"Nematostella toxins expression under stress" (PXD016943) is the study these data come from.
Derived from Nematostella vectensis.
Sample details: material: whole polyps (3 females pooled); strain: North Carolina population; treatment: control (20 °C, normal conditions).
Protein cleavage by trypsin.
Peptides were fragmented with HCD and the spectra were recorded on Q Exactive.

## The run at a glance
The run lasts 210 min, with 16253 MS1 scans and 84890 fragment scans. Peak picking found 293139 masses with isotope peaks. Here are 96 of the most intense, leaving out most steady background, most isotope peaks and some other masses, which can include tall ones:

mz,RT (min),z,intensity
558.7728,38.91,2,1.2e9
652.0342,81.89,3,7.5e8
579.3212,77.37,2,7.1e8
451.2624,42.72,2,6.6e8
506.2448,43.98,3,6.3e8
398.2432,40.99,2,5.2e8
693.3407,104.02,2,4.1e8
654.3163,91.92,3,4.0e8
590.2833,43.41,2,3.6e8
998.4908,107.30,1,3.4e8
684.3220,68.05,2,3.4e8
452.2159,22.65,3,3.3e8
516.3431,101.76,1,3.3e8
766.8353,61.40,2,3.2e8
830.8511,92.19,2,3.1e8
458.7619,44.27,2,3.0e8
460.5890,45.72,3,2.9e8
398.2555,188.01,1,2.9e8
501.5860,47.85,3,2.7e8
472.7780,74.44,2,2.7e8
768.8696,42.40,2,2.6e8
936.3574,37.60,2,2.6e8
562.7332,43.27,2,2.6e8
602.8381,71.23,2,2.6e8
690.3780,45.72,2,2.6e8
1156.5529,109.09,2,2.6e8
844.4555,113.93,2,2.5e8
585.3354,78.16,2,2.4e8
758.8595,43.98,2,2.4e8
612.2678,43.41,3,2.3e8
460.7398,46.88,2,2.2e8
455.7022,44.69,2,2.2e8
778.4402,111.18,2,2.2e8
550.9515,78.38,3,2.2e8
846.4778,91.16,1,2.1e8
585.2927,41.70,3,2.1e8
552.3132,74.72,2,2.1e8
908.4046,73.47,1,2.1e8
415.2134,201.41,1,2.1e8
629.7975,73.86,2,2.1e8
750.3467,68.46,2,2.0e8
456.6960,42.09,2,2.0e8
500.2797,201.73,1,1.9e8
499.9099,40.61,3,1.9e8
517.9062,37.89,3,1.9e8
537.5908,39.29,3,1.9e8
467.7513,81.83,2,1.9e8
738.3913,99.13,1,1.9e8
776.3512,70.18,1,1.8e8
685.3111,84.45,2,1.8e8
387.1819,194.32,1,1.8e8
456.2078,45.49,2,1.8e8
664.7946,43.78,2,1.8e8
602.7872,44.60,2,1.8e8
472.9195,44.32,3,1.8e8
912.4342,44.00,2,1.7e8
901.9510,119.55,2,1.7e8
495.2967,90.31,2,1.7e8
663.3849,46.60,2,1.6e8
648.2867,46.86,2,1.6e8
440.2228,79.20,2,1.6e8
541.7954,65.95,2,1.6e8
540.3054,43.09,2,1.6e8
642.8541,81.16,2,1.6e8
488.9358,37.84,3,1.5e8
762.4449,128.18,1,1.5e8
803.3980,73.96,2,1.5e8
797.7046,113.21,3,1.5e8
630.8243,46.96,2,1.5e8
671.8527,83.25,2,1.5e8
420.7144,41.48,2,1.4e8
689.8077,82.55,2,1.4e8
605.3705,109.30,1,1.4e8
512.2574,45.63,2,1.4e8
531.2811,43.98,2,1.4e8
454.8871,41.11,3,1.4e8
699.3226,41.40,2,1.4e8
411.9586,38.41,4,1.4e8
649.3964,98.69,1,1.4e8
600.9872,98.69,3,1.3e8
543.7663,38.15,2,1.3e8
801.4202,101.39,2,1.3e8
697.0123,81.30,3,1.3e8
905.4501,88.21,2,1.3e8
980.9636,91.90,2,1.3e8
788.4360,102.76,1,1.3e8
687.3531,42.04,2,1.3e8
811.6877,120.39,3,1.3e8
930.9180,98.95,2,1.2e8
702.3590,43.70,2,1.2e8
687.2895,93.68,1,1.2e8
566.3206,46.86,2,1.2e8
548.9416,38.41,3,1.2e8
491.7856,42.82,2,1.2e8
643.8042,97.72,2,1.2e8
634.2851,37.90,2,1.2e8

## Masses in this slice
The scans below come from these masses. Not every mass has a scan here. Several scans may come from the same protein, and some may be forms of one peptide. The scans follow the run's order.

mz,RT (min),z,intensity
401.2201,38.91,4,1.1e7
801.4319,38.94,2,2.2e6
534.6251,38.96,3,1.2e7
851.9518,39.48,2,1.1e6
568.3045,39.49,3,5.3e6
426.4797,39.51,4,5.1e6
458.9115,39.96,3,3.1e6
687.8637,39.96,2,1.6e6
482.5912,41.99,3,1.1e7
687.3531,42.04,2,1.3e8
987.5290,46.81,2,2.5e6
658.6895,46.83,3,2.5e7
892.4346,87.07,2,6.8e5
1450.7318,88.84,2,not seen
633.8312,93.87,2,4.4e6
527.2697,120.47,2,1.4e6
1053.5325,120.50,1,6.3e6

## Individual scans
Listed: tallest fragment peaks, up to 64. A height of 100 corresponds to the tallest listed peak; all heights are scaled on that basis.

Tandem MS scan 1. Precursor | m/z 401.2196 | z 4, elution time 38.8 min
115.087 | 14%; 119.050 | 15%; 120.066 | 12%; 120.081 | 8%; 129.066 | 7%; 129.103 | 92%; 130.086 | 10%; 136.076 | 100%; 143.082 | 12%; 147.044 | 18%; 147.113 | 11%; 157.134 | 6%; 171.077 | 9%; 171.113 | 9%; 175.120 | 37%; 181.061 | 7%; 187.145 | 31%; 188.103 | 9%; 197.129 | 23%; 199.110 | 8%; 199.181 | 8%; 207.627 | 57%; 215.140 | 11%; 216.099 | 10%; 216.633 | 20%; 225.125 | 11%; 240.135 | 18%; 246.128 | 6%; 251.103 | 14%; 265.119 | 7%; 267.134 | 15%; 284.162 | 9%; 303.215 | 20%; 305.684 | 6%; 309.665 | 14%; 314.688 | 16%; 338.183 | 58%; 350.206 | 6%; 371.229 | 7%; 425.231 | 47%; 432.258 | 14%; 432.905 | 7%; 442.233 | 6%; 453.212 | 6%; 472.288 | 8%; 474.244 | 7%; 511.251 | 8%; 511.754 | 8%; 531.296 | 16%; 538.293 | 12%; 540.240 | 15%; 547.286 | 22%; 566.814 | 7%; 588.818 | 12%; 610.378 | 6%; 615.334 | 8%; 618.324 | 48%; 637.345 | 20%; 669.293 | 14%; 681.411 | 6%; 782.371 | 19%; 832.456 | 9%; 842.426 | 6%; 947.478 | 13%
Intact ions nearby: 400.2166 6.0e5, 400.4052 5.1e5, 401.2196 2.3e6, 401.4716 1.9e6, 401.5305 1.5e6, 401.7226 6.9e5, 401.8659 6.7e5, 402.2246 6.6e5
Candidate: NTLPTKDTIADEKR
Estimated confidence: confident
Protein: Thypedin (NEMVEDRAFT_v1g238389, A7RHW3)
Peak identities:
- 175.120: y1
- 303.215: y2
- 432.258: y3
- 216.633: y3(2+)
- 547.286: y4
- 618.324: y5
- 309.665: y5(2+)
- 832.456: y7
- 947.478: y8
- 474.244: y8(2+)
- 538.293: y9(2+)
- 588.818: y10(2+)
- 637.345: y11(2+)
- 425.231: y11(3+)
- 216.099: b2
- 207.627: y3-H2O(2+)
- 188.103: a2
- 442.233: int PTKD

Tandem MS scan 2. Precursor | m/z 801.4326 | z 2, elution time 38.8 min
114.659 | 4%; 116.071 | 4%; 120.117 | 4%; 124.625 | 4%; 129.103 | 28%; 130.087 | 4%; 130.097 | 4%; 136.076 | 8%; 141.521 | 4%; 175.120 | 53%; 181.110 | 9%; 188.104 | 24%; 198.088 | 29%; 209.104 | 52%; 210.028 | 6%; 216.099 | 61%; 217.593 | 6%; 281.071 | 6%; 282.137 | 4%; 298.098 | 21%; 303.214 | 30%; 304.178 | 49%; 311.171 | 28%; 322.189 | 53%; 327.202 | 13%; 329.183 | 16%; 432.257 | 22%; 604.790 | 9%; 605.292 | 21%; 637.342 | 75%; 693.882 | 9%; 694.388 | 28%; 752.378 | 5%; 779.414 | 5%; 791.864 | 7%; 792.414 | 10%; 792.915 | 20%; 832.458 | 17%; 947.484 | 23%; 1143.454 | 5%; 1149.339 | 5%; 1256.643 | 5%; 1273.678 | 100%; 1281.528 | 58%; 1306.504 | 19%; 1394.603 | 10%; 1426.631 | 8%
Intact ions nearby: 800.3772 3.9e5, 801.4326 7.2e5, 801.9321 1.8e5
Same neutral mass as scan 1, at another charge and at about the same time. Shared peaks include scan 1's b2, y1, y2, y3, y7, y8 and y11(2+).
Candidate: NTLPTKDTIADEKR
Estimated confidence: confident
Protein: Thypedin (NEMVEDRAFT_v1g238389, A7RHW3)
Peak identities:
- 175.120: y1
- 303.214: y2
- 432.257: y3
- 832.458: y7
- 947.484: y8
- 1273.678: y11
- 637.342: y11(2+)
- 693.882: y12(2+)
- 216.099: b2
- 329.183: b3
- 1256.643: y11-NH3
- 198.088: b2-H2O
- 311.171: b3-H2O
- 188.104: a2
- 792.915: precursor-NH3(2+)
- 327.202: int PTK

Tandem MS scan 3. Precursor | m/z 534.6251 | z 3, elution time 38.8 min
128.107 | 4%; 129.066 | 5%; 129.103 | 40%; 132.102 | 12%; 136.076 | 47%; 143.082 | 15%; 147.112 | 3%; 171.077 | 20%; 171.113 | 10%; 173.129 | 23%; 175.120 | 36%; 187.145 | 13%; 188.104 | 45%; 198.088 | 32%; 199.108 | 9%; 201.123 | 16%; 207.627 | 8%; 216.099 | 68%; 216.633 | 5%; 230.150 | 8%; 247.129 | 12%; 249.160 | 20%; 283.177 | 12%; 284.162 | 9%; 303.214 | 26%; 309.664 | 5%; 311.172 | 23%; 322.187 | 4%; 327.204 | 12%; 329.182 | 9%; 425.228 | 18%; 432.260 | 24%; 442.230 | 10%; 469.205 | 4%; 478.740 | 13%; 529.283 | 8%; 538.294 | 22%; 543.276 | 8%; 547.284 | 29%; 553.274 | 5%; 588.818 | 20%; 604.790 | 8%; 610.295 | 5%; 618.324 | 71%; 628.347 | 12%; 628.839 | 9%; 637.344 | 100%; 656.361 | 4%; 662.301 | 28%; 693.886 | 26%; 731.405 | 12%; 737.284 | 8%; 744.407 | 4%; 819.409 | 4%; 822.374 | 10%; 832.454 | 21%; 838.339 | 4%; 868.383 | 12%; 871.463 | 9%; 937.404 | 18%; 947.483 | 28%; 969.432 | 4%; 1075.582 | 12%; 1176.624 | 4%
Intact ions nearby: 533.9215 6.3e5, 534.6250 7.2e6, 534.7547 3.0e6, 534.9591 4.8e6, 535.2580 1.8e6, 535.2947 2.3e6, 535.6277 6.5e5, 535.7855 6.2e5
Same neutral mass as scan 2, at another charge and at about the same time. Shared peaks include that scan's b3, y1, y2, y3, y7, y8, y11(2+) and y12(2+).
Candidate: NTLPTKDTIADEKR
Estimated confidence: confident
Protein: Thypedin (NEMVEDRAFT_v1g238389, A7RHW3)
Peak identities:
- 175.120: y1
- 303.214: y2
- 432.260: y3
- 216.633: y3(2+)
- 547.284: y4
- 618.324: y5
- 309.664: y5(2+)
- 731.405: y6
- 832.454: y7
- 947.483: y8
- 1075.582: y9
- 538.294: y9(2+)
- 1176.624: y10
- 588.818: y10(2+)
- 637.344: y11(2+)
- 425.228: y11(3+)
- 693.886: y12(2+)
- 744.407: y13(2+)
- 216.099: b2
- 329.182: b3
- 871.463: b8
- 207.627: y3-H2O(2+)
- 529.283: y4-H2O
- 628.347: y11-H2O(2+)
- 198.088: b2-H2O
- 311.172: b3-H2O
- 188.104: a2
- 171.113: int PT-CO
- 199.108: int PT
- 230.150: int TK
- 327.204: int PTK
- 442.230: int PTKD
- 543.276: int PTKDT
- 656.361: int PTKDTI

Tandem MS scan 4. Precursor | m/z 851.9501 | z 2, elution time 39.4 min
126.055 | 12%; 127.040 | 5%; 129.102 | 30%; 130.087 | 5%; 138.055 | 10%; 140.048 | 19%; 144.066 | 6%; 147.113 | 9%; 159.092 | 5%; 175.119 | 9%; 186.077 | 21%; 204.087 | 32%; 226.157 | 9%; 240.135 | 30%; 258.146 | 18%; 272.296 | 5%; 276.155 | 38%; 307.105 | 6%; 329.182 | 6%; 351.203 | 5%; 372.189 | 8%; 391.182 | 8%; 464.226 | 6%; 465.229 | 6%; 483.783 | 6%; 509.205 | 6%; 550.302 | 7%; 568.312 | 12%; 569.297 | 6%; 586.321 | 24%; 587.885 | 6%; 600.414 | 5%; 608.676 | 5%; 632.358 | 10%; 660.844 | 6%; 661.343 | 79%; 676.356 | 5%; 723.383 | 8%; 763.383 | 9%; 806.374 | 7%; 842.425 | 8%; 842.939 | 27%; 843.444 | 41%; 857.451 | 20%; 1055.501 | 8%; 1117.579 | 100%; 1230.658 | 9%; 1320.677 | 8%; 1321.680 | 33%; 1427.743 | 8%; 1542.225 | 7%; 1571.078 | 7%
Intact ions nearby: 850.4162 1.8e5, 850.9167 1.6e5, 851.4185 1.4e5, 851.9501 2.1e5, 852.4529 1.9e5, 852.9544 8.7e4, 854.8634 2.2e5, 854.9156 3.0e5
Candidate: EKNTLPTKDTIADEK
Estimated confidence: confident
Protein: Thypedin (NEMVEDRAFT_v1g238389, A7RHW3)
Peak identities:
- 147.113: y1
- 276.155: y2
- 391.182: y3
- 676.356: y6
- 1117.579: y10
- 1230.658: y11
- 723.383: y13(2+)
- 258.146: b2
- 372.189: b3
- 586.321: b5
- 1427.743: b13
- 129.102: y1-H2O
- 130.087: y1-NH3
- 240.135: b2-H2O
- 568.312: b5-H2O
- 569.297: b5-NH3
- 842.939: precursor-H2O(2+)
- 843.444: precursor-NH3(2+)
- 329.182: int NTL

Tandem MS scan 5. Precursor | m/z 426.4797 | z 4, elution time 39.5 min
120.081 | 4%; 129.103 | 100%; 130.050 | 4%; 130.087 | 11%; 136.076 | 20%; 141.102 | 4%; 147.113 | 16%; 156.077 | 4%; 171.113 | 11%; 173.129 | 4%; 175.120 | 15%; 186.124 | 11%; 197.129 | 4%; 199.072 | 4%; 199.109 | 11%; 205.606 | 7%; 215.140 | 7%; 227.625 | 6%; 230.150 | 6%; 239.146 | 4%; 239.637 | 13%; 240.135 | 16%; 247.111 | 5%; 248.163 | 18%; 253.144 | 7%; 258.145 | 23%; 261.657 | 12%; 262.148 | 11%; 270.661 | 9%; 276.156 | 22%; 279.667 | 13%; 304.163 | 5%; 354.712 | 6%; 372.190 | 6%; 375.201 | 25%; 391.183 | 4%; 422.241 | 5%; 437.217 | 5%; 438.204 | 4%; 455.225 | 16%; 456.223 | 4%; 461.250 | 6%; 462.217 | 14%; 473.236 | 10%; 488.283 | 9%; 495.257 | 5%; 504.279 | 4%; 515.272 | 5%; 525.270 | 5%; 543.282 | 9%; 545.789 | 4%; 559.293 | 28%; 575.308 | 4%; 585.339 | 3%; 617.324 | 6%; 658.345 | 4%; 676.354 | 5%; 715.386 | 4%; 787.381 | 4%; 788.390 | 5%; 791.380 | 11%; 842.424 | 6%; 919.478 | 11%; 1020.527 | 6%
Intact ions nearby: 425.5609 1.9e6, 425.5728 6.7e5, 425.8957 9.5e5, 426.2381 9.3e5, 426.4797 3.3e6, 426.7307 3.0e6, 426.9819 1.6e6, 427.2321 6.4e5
Same neutral mass as scan 4, in a different charge state and at about the same time. Recurring here: that scan's b2, b3, y1, y2, y3 and y6.
Candidate: EKNTLPTKDTIADEK
Estimated confidence: confident
Protein: Thypedin (NEMVEDRAFT_v1g238389, A7RHW3)
Peak identities:
- 147.113: y1
- 276.156: y2
- 391.183: y3
- 462.217: y4
- 575.308: y5
- 676.354: y6
- 791.380: y7
- 919.478: y8
- 1020.527: y9
- 559.293: y10(2+)
- 258.145: b2
- 372.190: b3
- 473.236: b4
- 129.103: y1-H2O
- 130.087: y1-NH3
- 658.345: y6-H2O
- 240.135: b2-H2O
- 455.225: b4-H2O
- 230.150: a2
- 543.282: int PTKDT

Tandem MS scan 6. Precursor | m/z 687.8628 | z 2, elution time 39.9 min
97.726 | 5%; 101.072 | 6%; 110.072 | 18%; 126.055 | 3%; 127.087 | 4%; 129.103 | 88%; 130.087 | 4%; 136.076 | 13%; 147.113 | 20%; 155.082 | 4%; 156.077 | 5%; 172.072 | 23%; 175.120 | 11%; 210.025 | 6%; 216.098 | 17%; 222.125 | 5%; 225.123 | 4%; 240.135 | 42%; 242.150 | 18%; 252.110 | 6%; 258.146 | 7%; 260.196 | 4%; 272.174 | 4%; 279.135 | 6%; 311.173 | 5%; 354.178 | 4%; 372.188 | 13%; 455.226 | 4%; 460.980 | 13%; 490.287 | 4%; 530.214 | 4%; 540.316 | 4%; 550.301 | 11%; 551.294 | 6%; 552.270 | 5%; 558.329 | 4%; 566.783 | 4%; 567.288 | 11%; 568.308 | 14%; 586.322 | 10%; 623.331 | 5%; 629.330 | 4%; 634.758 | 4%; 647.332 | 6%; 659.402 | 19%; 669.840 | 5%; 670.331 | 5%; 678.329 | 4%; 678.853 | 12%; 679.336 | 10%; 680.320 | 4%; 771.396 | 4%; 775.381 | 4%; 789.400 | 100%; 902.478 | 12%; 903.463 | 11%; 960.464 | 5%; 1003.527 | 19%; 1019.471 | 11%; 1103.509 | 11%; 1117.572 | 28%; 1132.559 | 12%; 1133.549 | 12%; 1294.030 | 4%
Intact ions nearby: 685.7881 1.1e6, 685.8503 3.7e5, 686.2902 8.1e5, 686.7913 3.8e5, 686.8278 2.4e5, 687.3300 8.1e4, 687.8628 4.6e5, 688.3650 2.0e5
Candidate: EKNTLPSDETIK
Estimated confidence: confident
Protein: Thypedin (NEMVEDRAFT_v1g238389, A7RHW3)
Peak identities:
- 147.113: y1
- 260.196: y2
- 490.287: y4
- 789.400: y7
- 902.478: y8
- 1003.527: y9
- 1117.572: y10
- 623.331: y11(2+)
- 258.146: b2
- 372.188: b3
- 586.322: b5
- 129.103: y1-H2O
- 130.087: y1-NH3
- 771.396: y7-H2O
- 240.135: b2-H2O
- 354.178: b3-H2O
- 455.226: b4-H2O
- 568.308: b5-H2O
- 558.329: a5
- 678.853: precursor-H2O(2+)
- 679.336: precursor-NH3(2+)
- 216.098: int NT

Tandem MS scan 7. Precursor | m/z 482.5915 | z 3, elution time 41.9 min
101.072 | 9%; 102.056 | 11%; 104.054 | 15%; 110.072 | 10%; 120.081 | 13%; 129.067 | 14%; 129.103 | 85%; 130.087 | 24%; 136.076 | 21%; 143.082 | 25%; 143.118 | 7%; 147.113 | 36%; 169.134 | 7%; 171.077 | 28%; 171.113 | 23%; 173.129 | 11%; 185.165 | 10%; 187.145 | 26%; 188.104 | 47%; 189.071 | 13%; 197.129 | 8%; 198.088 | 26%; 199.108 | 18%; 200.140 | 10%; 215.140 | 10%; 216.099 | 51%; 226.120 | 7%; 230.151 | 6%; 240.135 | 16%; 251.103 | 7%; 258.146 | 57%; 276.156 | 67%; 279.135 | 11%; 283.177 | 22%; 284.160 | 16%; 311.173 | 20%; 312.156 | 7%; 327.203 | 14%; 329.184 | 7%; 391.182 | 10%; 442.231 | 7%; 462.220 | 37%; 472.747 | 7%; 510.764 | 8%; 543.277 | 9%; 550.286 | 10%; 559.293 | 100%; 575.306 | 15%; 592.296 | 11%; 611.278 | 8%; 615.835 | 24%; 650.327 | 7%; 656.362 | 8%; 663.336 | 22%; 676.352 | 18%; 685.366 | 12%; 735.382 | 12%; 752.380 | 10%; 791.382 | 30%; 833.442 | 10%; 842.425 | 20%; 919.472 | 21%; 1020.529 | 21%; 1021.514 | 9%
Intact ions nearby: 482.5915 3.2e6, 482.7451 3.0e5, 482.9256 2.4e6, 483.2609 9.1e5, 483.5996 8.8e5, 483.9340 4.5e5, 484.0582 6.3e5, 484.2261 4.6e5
Against scan 1, the neutral mass is about 156.10 Da lighter. Shared peaks include scan 1's b2. Moved by the same mass: scan 1's y2 to 147.113 (y1 here), y3 to 276.156 (y2 here), y4 to 391.182 (y3 here), y5 to 462.220 (y4 here), y7 to 676.352 (y6 here).
Candidate: NTLPTKDTIADEK
Estimated confidence: confident
Protein: Thypedin (NEMVEDRAFT_v1g238389, A7RHW3)
Peak identities:
- 147.113: y1
- 276.156: y2
- 391.182: y3
- 462.220: y4
- 575.306: y5
- 676.352: y6
- 791.382: y7
- 919.472: y8
- 1020.529: y9
- 510.764: y9(2+)
- 559.293: y10(2+)
- 615.835: y11(2+)
- 216.099: b2
- 329.184: b3
- 650.327: b12(2+)
- 129.103: y1-H2O
- 130.087: y1-NH3
- 258.146: y2-H2O
- 550.286: y10-H2O(2+)
- 198.088: b2-H2O
- 311.173: b3-H2O
- 312.156: b3-NH3
- 188.104: a2
- 171.113: int PT-CO
- 187.145: int TL-CO
- 197.129: int TL-H2O
- 199.108: int PT
- 215.140: int TL
- 230.151: int TK
- 327.203: int PTK
- 442.231: int PTKD
- 543.277: int PTKDT
- 656.362: int PTKDTI
- 102.056: imm E

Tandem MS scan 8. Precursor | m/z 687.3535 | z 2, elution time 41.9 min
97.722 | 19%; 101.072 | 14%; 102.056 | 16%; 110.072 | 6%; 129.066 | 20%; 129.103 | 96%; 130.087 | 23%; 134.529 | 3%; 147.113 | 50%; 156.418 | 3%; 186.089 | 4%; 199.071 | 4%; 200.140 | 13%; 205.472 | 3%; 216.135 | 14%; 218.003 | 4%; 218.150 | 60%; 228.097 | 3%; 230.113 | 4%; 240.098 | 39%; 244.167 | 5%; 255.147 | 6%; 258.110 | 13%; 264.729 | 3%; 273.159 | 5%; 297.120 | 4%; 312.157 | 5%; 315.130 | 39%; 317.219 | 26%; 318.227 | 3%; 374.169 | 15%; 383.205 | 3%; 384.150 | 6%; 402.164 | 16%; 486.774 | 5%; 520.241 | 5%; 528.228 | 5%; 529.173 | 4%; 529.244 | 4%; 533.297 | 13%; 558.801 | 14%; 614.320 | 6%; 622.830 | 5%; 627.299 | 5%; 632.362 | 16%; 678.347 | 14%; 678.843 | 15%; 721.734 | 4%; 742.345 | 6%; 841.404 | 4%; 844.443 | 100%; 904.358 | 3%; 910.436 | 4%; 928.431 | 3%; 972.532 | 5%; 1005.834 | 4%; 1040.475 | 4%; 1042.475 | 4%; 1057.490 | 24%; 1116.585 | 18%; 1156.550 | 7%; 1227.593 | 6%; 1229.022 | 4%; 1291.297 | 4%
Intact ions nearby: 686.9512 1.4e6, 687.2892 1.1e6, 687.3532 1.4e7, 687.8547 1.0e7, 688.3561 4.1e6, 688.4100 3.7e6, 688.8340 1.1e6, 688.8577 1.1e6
Candidate: [+42.0106]-SQGSKPDVSEVAK
Estimated confidence: confident
Protein: Thypedin (NEMVEDRAFT_v1g238389, A7RHW3)
Peak identities:
- 147.113: y1
- 218.150: y2
- 317.219: y3
- 533.297: y5
- 632.362: y6
- 844.443: y8
- 972.532: y9
- 486.774: y9(2+)
- 1116.585: y11
- 558.801: y11(2+)
- 622.830: y12(2+)
- 258.110: b2
- 315.130: b3
- 402.164: b4
- 742.345: b7
- 841.404: b8
- 928.431: b9
- 1057.490: b10
- 529.244: b10(2+)
- 1156.550: b11
- 1227.593: b12
- 129.103: y1-H2O
- 130.087: y1-NH3
- 200.140: y2-H2O
- 614.320: y12-NH3(2+)
- 240.098: b2-H2O
- 297.120: b3-H2O
- 384.150: b4-H2O
- 910.436: b9-H2O
- 520.241: b10-H2O(2+)
- 102.056: a1
- 230.113: a2
- 374.169: a4
- 678.347: precursor-H2O(2+)
- 678.843: precursor-NH3(2+)
- 186.089: int QG
- 216.135: int SK
- 255.147: int GSK-H2O
- 273.159: int GSK
- 312.157: int PDV
- 528.228: int PDVSE
- 627.299: int PDVSEV
- 101.072: imm Q

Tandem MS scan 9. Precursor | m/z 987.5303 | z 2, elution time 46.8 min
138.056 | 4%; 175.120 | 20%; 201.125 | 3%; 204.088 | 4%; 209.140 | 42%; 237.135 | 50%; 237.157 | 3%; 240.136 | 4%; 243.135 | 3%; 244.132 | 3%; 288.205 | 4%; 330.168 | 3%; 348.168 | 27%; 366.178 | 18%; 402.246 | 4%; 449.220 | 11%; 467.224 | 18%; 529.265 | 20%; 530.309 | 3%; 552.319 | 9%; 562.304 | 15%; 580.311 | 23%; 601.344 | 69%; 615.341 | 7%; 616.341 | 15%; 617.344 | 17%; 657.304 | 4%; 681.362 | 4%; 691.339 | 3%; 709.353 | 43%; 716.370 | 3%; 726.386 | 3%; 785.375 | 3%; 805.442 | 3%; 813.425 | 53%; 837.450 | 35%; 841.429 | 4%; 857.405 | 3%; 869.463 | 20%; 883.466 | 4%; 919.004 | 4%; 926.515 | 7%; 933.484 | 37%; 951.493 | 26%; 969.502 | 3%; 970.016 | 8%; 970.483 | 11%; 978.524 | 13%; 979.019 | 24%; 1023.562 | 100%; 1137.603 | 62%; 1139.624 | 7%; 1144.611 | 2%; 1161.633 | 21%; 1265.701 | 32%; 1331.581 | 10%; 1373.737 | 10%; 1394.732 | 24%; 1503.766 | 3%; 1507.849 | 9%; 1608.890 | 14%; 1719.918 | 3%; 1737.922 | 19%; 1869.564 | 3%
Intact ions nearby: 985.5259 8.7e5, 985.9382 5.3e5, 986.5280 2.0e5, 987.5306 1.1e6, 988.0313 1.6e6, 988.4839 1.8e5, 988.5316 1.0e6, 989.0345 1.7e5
Candidate: HVETLEKNPLPDAQNIR
Estimated confidence: confident
Protein: Thypedin (NEMVEDRAFT_v1g238389, A7RHW3)
Peak identities:
- 175.120: y1
- 288.205: y2
- 402.246: y3
- 530.309: y4
- 601.344: y5
- 716.370: y6
- 813.425: y7
- 926.515: y8
- 1023.562: y9
- 1137.603: y10
- 1265.701: y11
- 1394.732: y12
- 1507.849: y13
- 1608.890: y14
- 1737.922: y15
- 869.463: y15(2+)
- 919.004: y16(2+)
- 237.135: b2
- 366.178: b3
- 467.224: b4
- 580.311: b5
- 709.353: b6
- 837.450: b7
- 951.493: b8
- 1161.633: b10
- 1719.918: y15-H2O
- 348.168: b3-H2O
- 449.220: b4-H2O
- 562.304: b5-H2O
- 691.339: b6-H2O
- 933.484: b8-H2O
- 1144.611: b10-NH3
- 209.140: a2
- 552.319: a5
- 681.362: a6
- 978.524: precursor-H2O(2+)
- 979.019: precursor-NH3(2+)
- 243.135: int LE
- 330.168: int VET

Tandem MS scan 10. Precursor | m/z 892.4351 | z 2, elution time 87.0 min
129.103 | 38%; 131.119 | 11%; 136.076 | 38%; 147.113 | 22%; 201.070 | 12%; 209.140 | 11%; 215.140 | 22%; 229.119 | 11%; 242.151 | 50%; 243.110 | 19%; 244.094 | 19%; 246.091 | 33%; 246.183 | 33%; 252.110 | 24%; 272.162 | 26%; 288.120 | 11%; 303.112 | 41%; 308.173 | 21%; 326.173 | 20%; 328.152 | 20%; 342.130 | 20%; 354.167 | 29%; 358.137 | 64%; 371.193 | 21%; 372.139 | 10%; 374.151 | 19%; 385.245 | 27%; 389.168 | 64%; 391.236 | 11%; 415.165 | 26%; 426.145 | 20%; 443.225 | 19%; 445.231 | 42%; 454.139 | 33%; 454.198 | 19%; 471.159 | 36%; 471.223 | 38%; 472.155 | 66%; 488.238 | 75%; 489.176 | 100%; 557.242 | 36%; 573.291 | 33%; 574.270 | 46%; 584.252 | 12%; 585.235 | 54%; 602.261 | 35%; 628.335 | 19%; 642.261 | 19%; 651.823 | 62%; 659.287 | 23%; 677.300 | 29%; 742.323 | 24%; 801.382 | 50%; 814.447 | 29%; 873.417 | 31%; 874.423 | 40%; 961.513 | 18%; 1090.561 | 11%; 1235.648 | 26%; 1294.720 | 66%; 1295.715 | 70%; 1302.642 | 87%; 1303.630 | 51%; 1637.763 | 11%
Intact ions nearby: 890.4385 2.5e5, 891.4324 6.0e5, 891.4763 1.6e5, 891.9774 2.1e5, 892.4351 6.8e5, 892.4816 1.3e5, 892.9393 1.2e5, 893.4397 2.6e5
Candidate: [-17.0265]-QELQPDEFPDRAEVK
Estimated confidence: confident
Protein: Thypedin (NEMVEDRAFT_v1g238389, A7RHW3)
Peak identities:
- 147.113: y1
- 246.183: y2
- 814.447: y7
- 961.513: y8
- 1090.561: y9
- 1302.642: y11
- 651.823: y11(2+)
- 354.167: b3
- 1637.763: b14
- 129.103: y1-H2O
- 326.173: a3

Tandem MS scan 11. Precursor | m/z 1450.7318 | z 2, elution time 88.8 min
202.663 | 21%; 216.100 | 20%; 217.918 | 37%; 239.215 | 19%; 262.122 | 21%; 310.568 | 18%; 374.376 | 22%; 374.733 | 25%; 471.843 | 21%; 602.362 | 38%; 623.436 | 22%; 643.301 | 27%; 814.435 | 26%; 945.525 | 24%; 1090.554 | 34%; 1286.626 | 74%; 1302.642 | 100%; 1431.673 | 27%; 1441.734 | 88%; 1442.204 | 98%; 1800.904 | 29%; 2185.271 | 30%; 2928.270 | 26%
Candidate: NTLPSDETIKQELQPDEFPDRAEVK picked at isotope +1
Estimated confidence: possible
Lower-ranked matches: NTLPSDETIKQELQ[+0.9840]PDEFPDRAEVK (unlikely)
Protein: Thypedin (NEMVEDRAFT_v1g238389, A7RHW3)
Peak identities, taking the likeliest candidate:
- 602.362: y5
- 814.435: y7
- 1090.554: y9
- 1302.642: y11
- 1800.904: y15
- 216.100: b2
- 1441.734: precursor-NH3(2+)

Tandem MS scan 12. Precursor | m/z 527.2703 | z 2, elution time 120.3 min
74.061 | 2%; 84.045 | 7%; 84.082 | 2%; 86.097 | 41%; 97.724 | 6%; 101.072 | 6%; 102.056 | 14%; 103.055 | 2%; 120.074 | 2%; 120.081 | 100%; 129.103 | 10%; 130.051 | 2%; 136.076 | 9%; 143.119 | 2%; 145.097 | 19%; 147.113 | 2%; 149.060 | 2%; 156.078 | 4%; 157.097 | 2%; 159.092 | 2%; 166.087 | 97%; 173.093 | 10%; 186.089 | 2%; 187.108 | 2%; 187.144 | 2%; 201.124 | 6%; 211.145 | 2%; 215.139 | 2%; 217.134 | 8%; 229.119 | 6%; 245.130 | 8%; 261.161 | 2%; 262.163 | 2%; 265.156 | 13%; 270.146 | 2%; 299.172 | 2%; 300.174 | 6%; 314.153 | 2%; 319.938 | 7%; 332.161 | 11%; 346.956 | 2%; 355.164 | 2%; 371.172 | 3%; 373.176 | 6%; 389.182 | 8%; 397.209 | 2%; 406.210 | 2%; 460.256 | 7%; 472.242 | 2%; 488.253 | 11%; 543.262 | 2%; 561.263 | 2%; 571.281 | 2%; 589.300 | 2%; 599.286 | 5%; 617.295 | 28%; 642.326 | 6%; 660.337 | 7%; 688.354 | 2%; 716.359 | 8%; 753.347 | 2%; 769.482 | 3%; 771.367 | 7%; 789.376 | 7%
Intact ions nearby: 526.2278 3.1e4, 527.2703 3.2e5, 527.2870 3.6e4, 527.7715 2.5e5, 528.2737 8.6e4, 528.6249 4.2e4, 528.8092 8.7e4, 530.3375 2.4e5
Candidate: TAPFSGVEVF
Estimated confidence: confident
Protein: Thypedin (NEMVEDRAFT_v1g238389, A7RHW3)
Peak identities:
- 166.087: y1
- 265.156: y2
- 173.093: b2
- 270.146: b3
- 561.263: b6
- 660.337: b7
- 789.376: b8
- 543.262: b6-H2O
- 642.326: b7-H2O
- 771.367: b8-H2O
- 74.061: a1
- 145.097: a2
- 129.103: int GV-CO
- 157.097: int GV
- 201.124: int VE-CO
- 217.134: int PF-CO
- 229.119: int VE
- 245.130: int PF
- 314.153: int PFS-H2O
- 332.161: int PFS
- 373.176: int SGVE
- 389.182: int PFSG
- 488.253: int PFSGV
- 617.295: int PFSGVE
- 84.045: imm E-H2O
- 102.056: imm E
- 120.081: imm F

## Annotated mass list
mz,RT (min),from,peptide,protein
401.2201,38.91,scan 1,NTLPTKDTIADEKR,Thypedin (A7RHW3)
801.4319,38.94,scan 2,NTLPTKDTIADEKR,Thypedin (A7RHW3)
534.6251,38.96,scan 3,NTLPTKDTIADEKR,Thypedin (A7RHW3)
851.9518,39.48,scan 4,EKNTLPTKDTIADEK,Thypedin (A7RHW3)
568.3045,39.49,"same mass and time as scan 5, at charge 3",EKNTLPTKDTIADEK,Thypedin (A7RHW3)
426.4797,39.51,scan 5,EKNTLPTKDTIADEK,Thypedin (A7RHW3)
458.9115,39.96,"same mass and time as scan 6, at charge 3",EKNTLPSDETIK,Thypedin (A7RHW3)
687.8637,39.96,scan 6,EKNTLPSDETIK,Thypedin (A7RHW3)
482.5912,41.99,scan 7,NTLPTKDTIADEK,Thypedin (A7RHW3)
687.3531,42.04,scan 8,[+42.0106]-SQGSKPDVSEVAK,Thypedin (A7RHW3)
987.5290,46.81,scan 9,HVETLEKNPLPDAQNIR,Thypedin (A7RHW3)
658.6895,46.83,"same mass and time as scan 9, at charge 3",HVETLEKNPLPDAQNIR,Thypedin (A7RHW3)
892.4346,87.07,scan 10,[-17.0265]-QELQPDEFPDRAEVK,Thypedin (A7RHW3)
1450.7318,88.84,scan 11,NTLPSDETIKQELQPDEFPDRAEVK picked at isotope +1 (uncertain),Thypedin (A7RHW3)
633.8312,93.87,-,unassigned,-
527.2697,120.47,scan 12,TAPFSGVEVF,Thypedin (A7RHW3)
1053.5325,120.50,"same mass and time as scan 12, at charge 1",TAPFSGVEVF,Thypedin (A7RHW3)

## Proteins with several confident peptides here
- Scans 1, 2, 3, 4, 5, 6, 7, 8, 9, 10, 11 and 12: 9 peptides of Thypedin (NEMVEDRAFT_v1g238389, A7RHW3). These scans cover residues 2-14, 27-53, 67-92 and 99-115 of its 348 residues.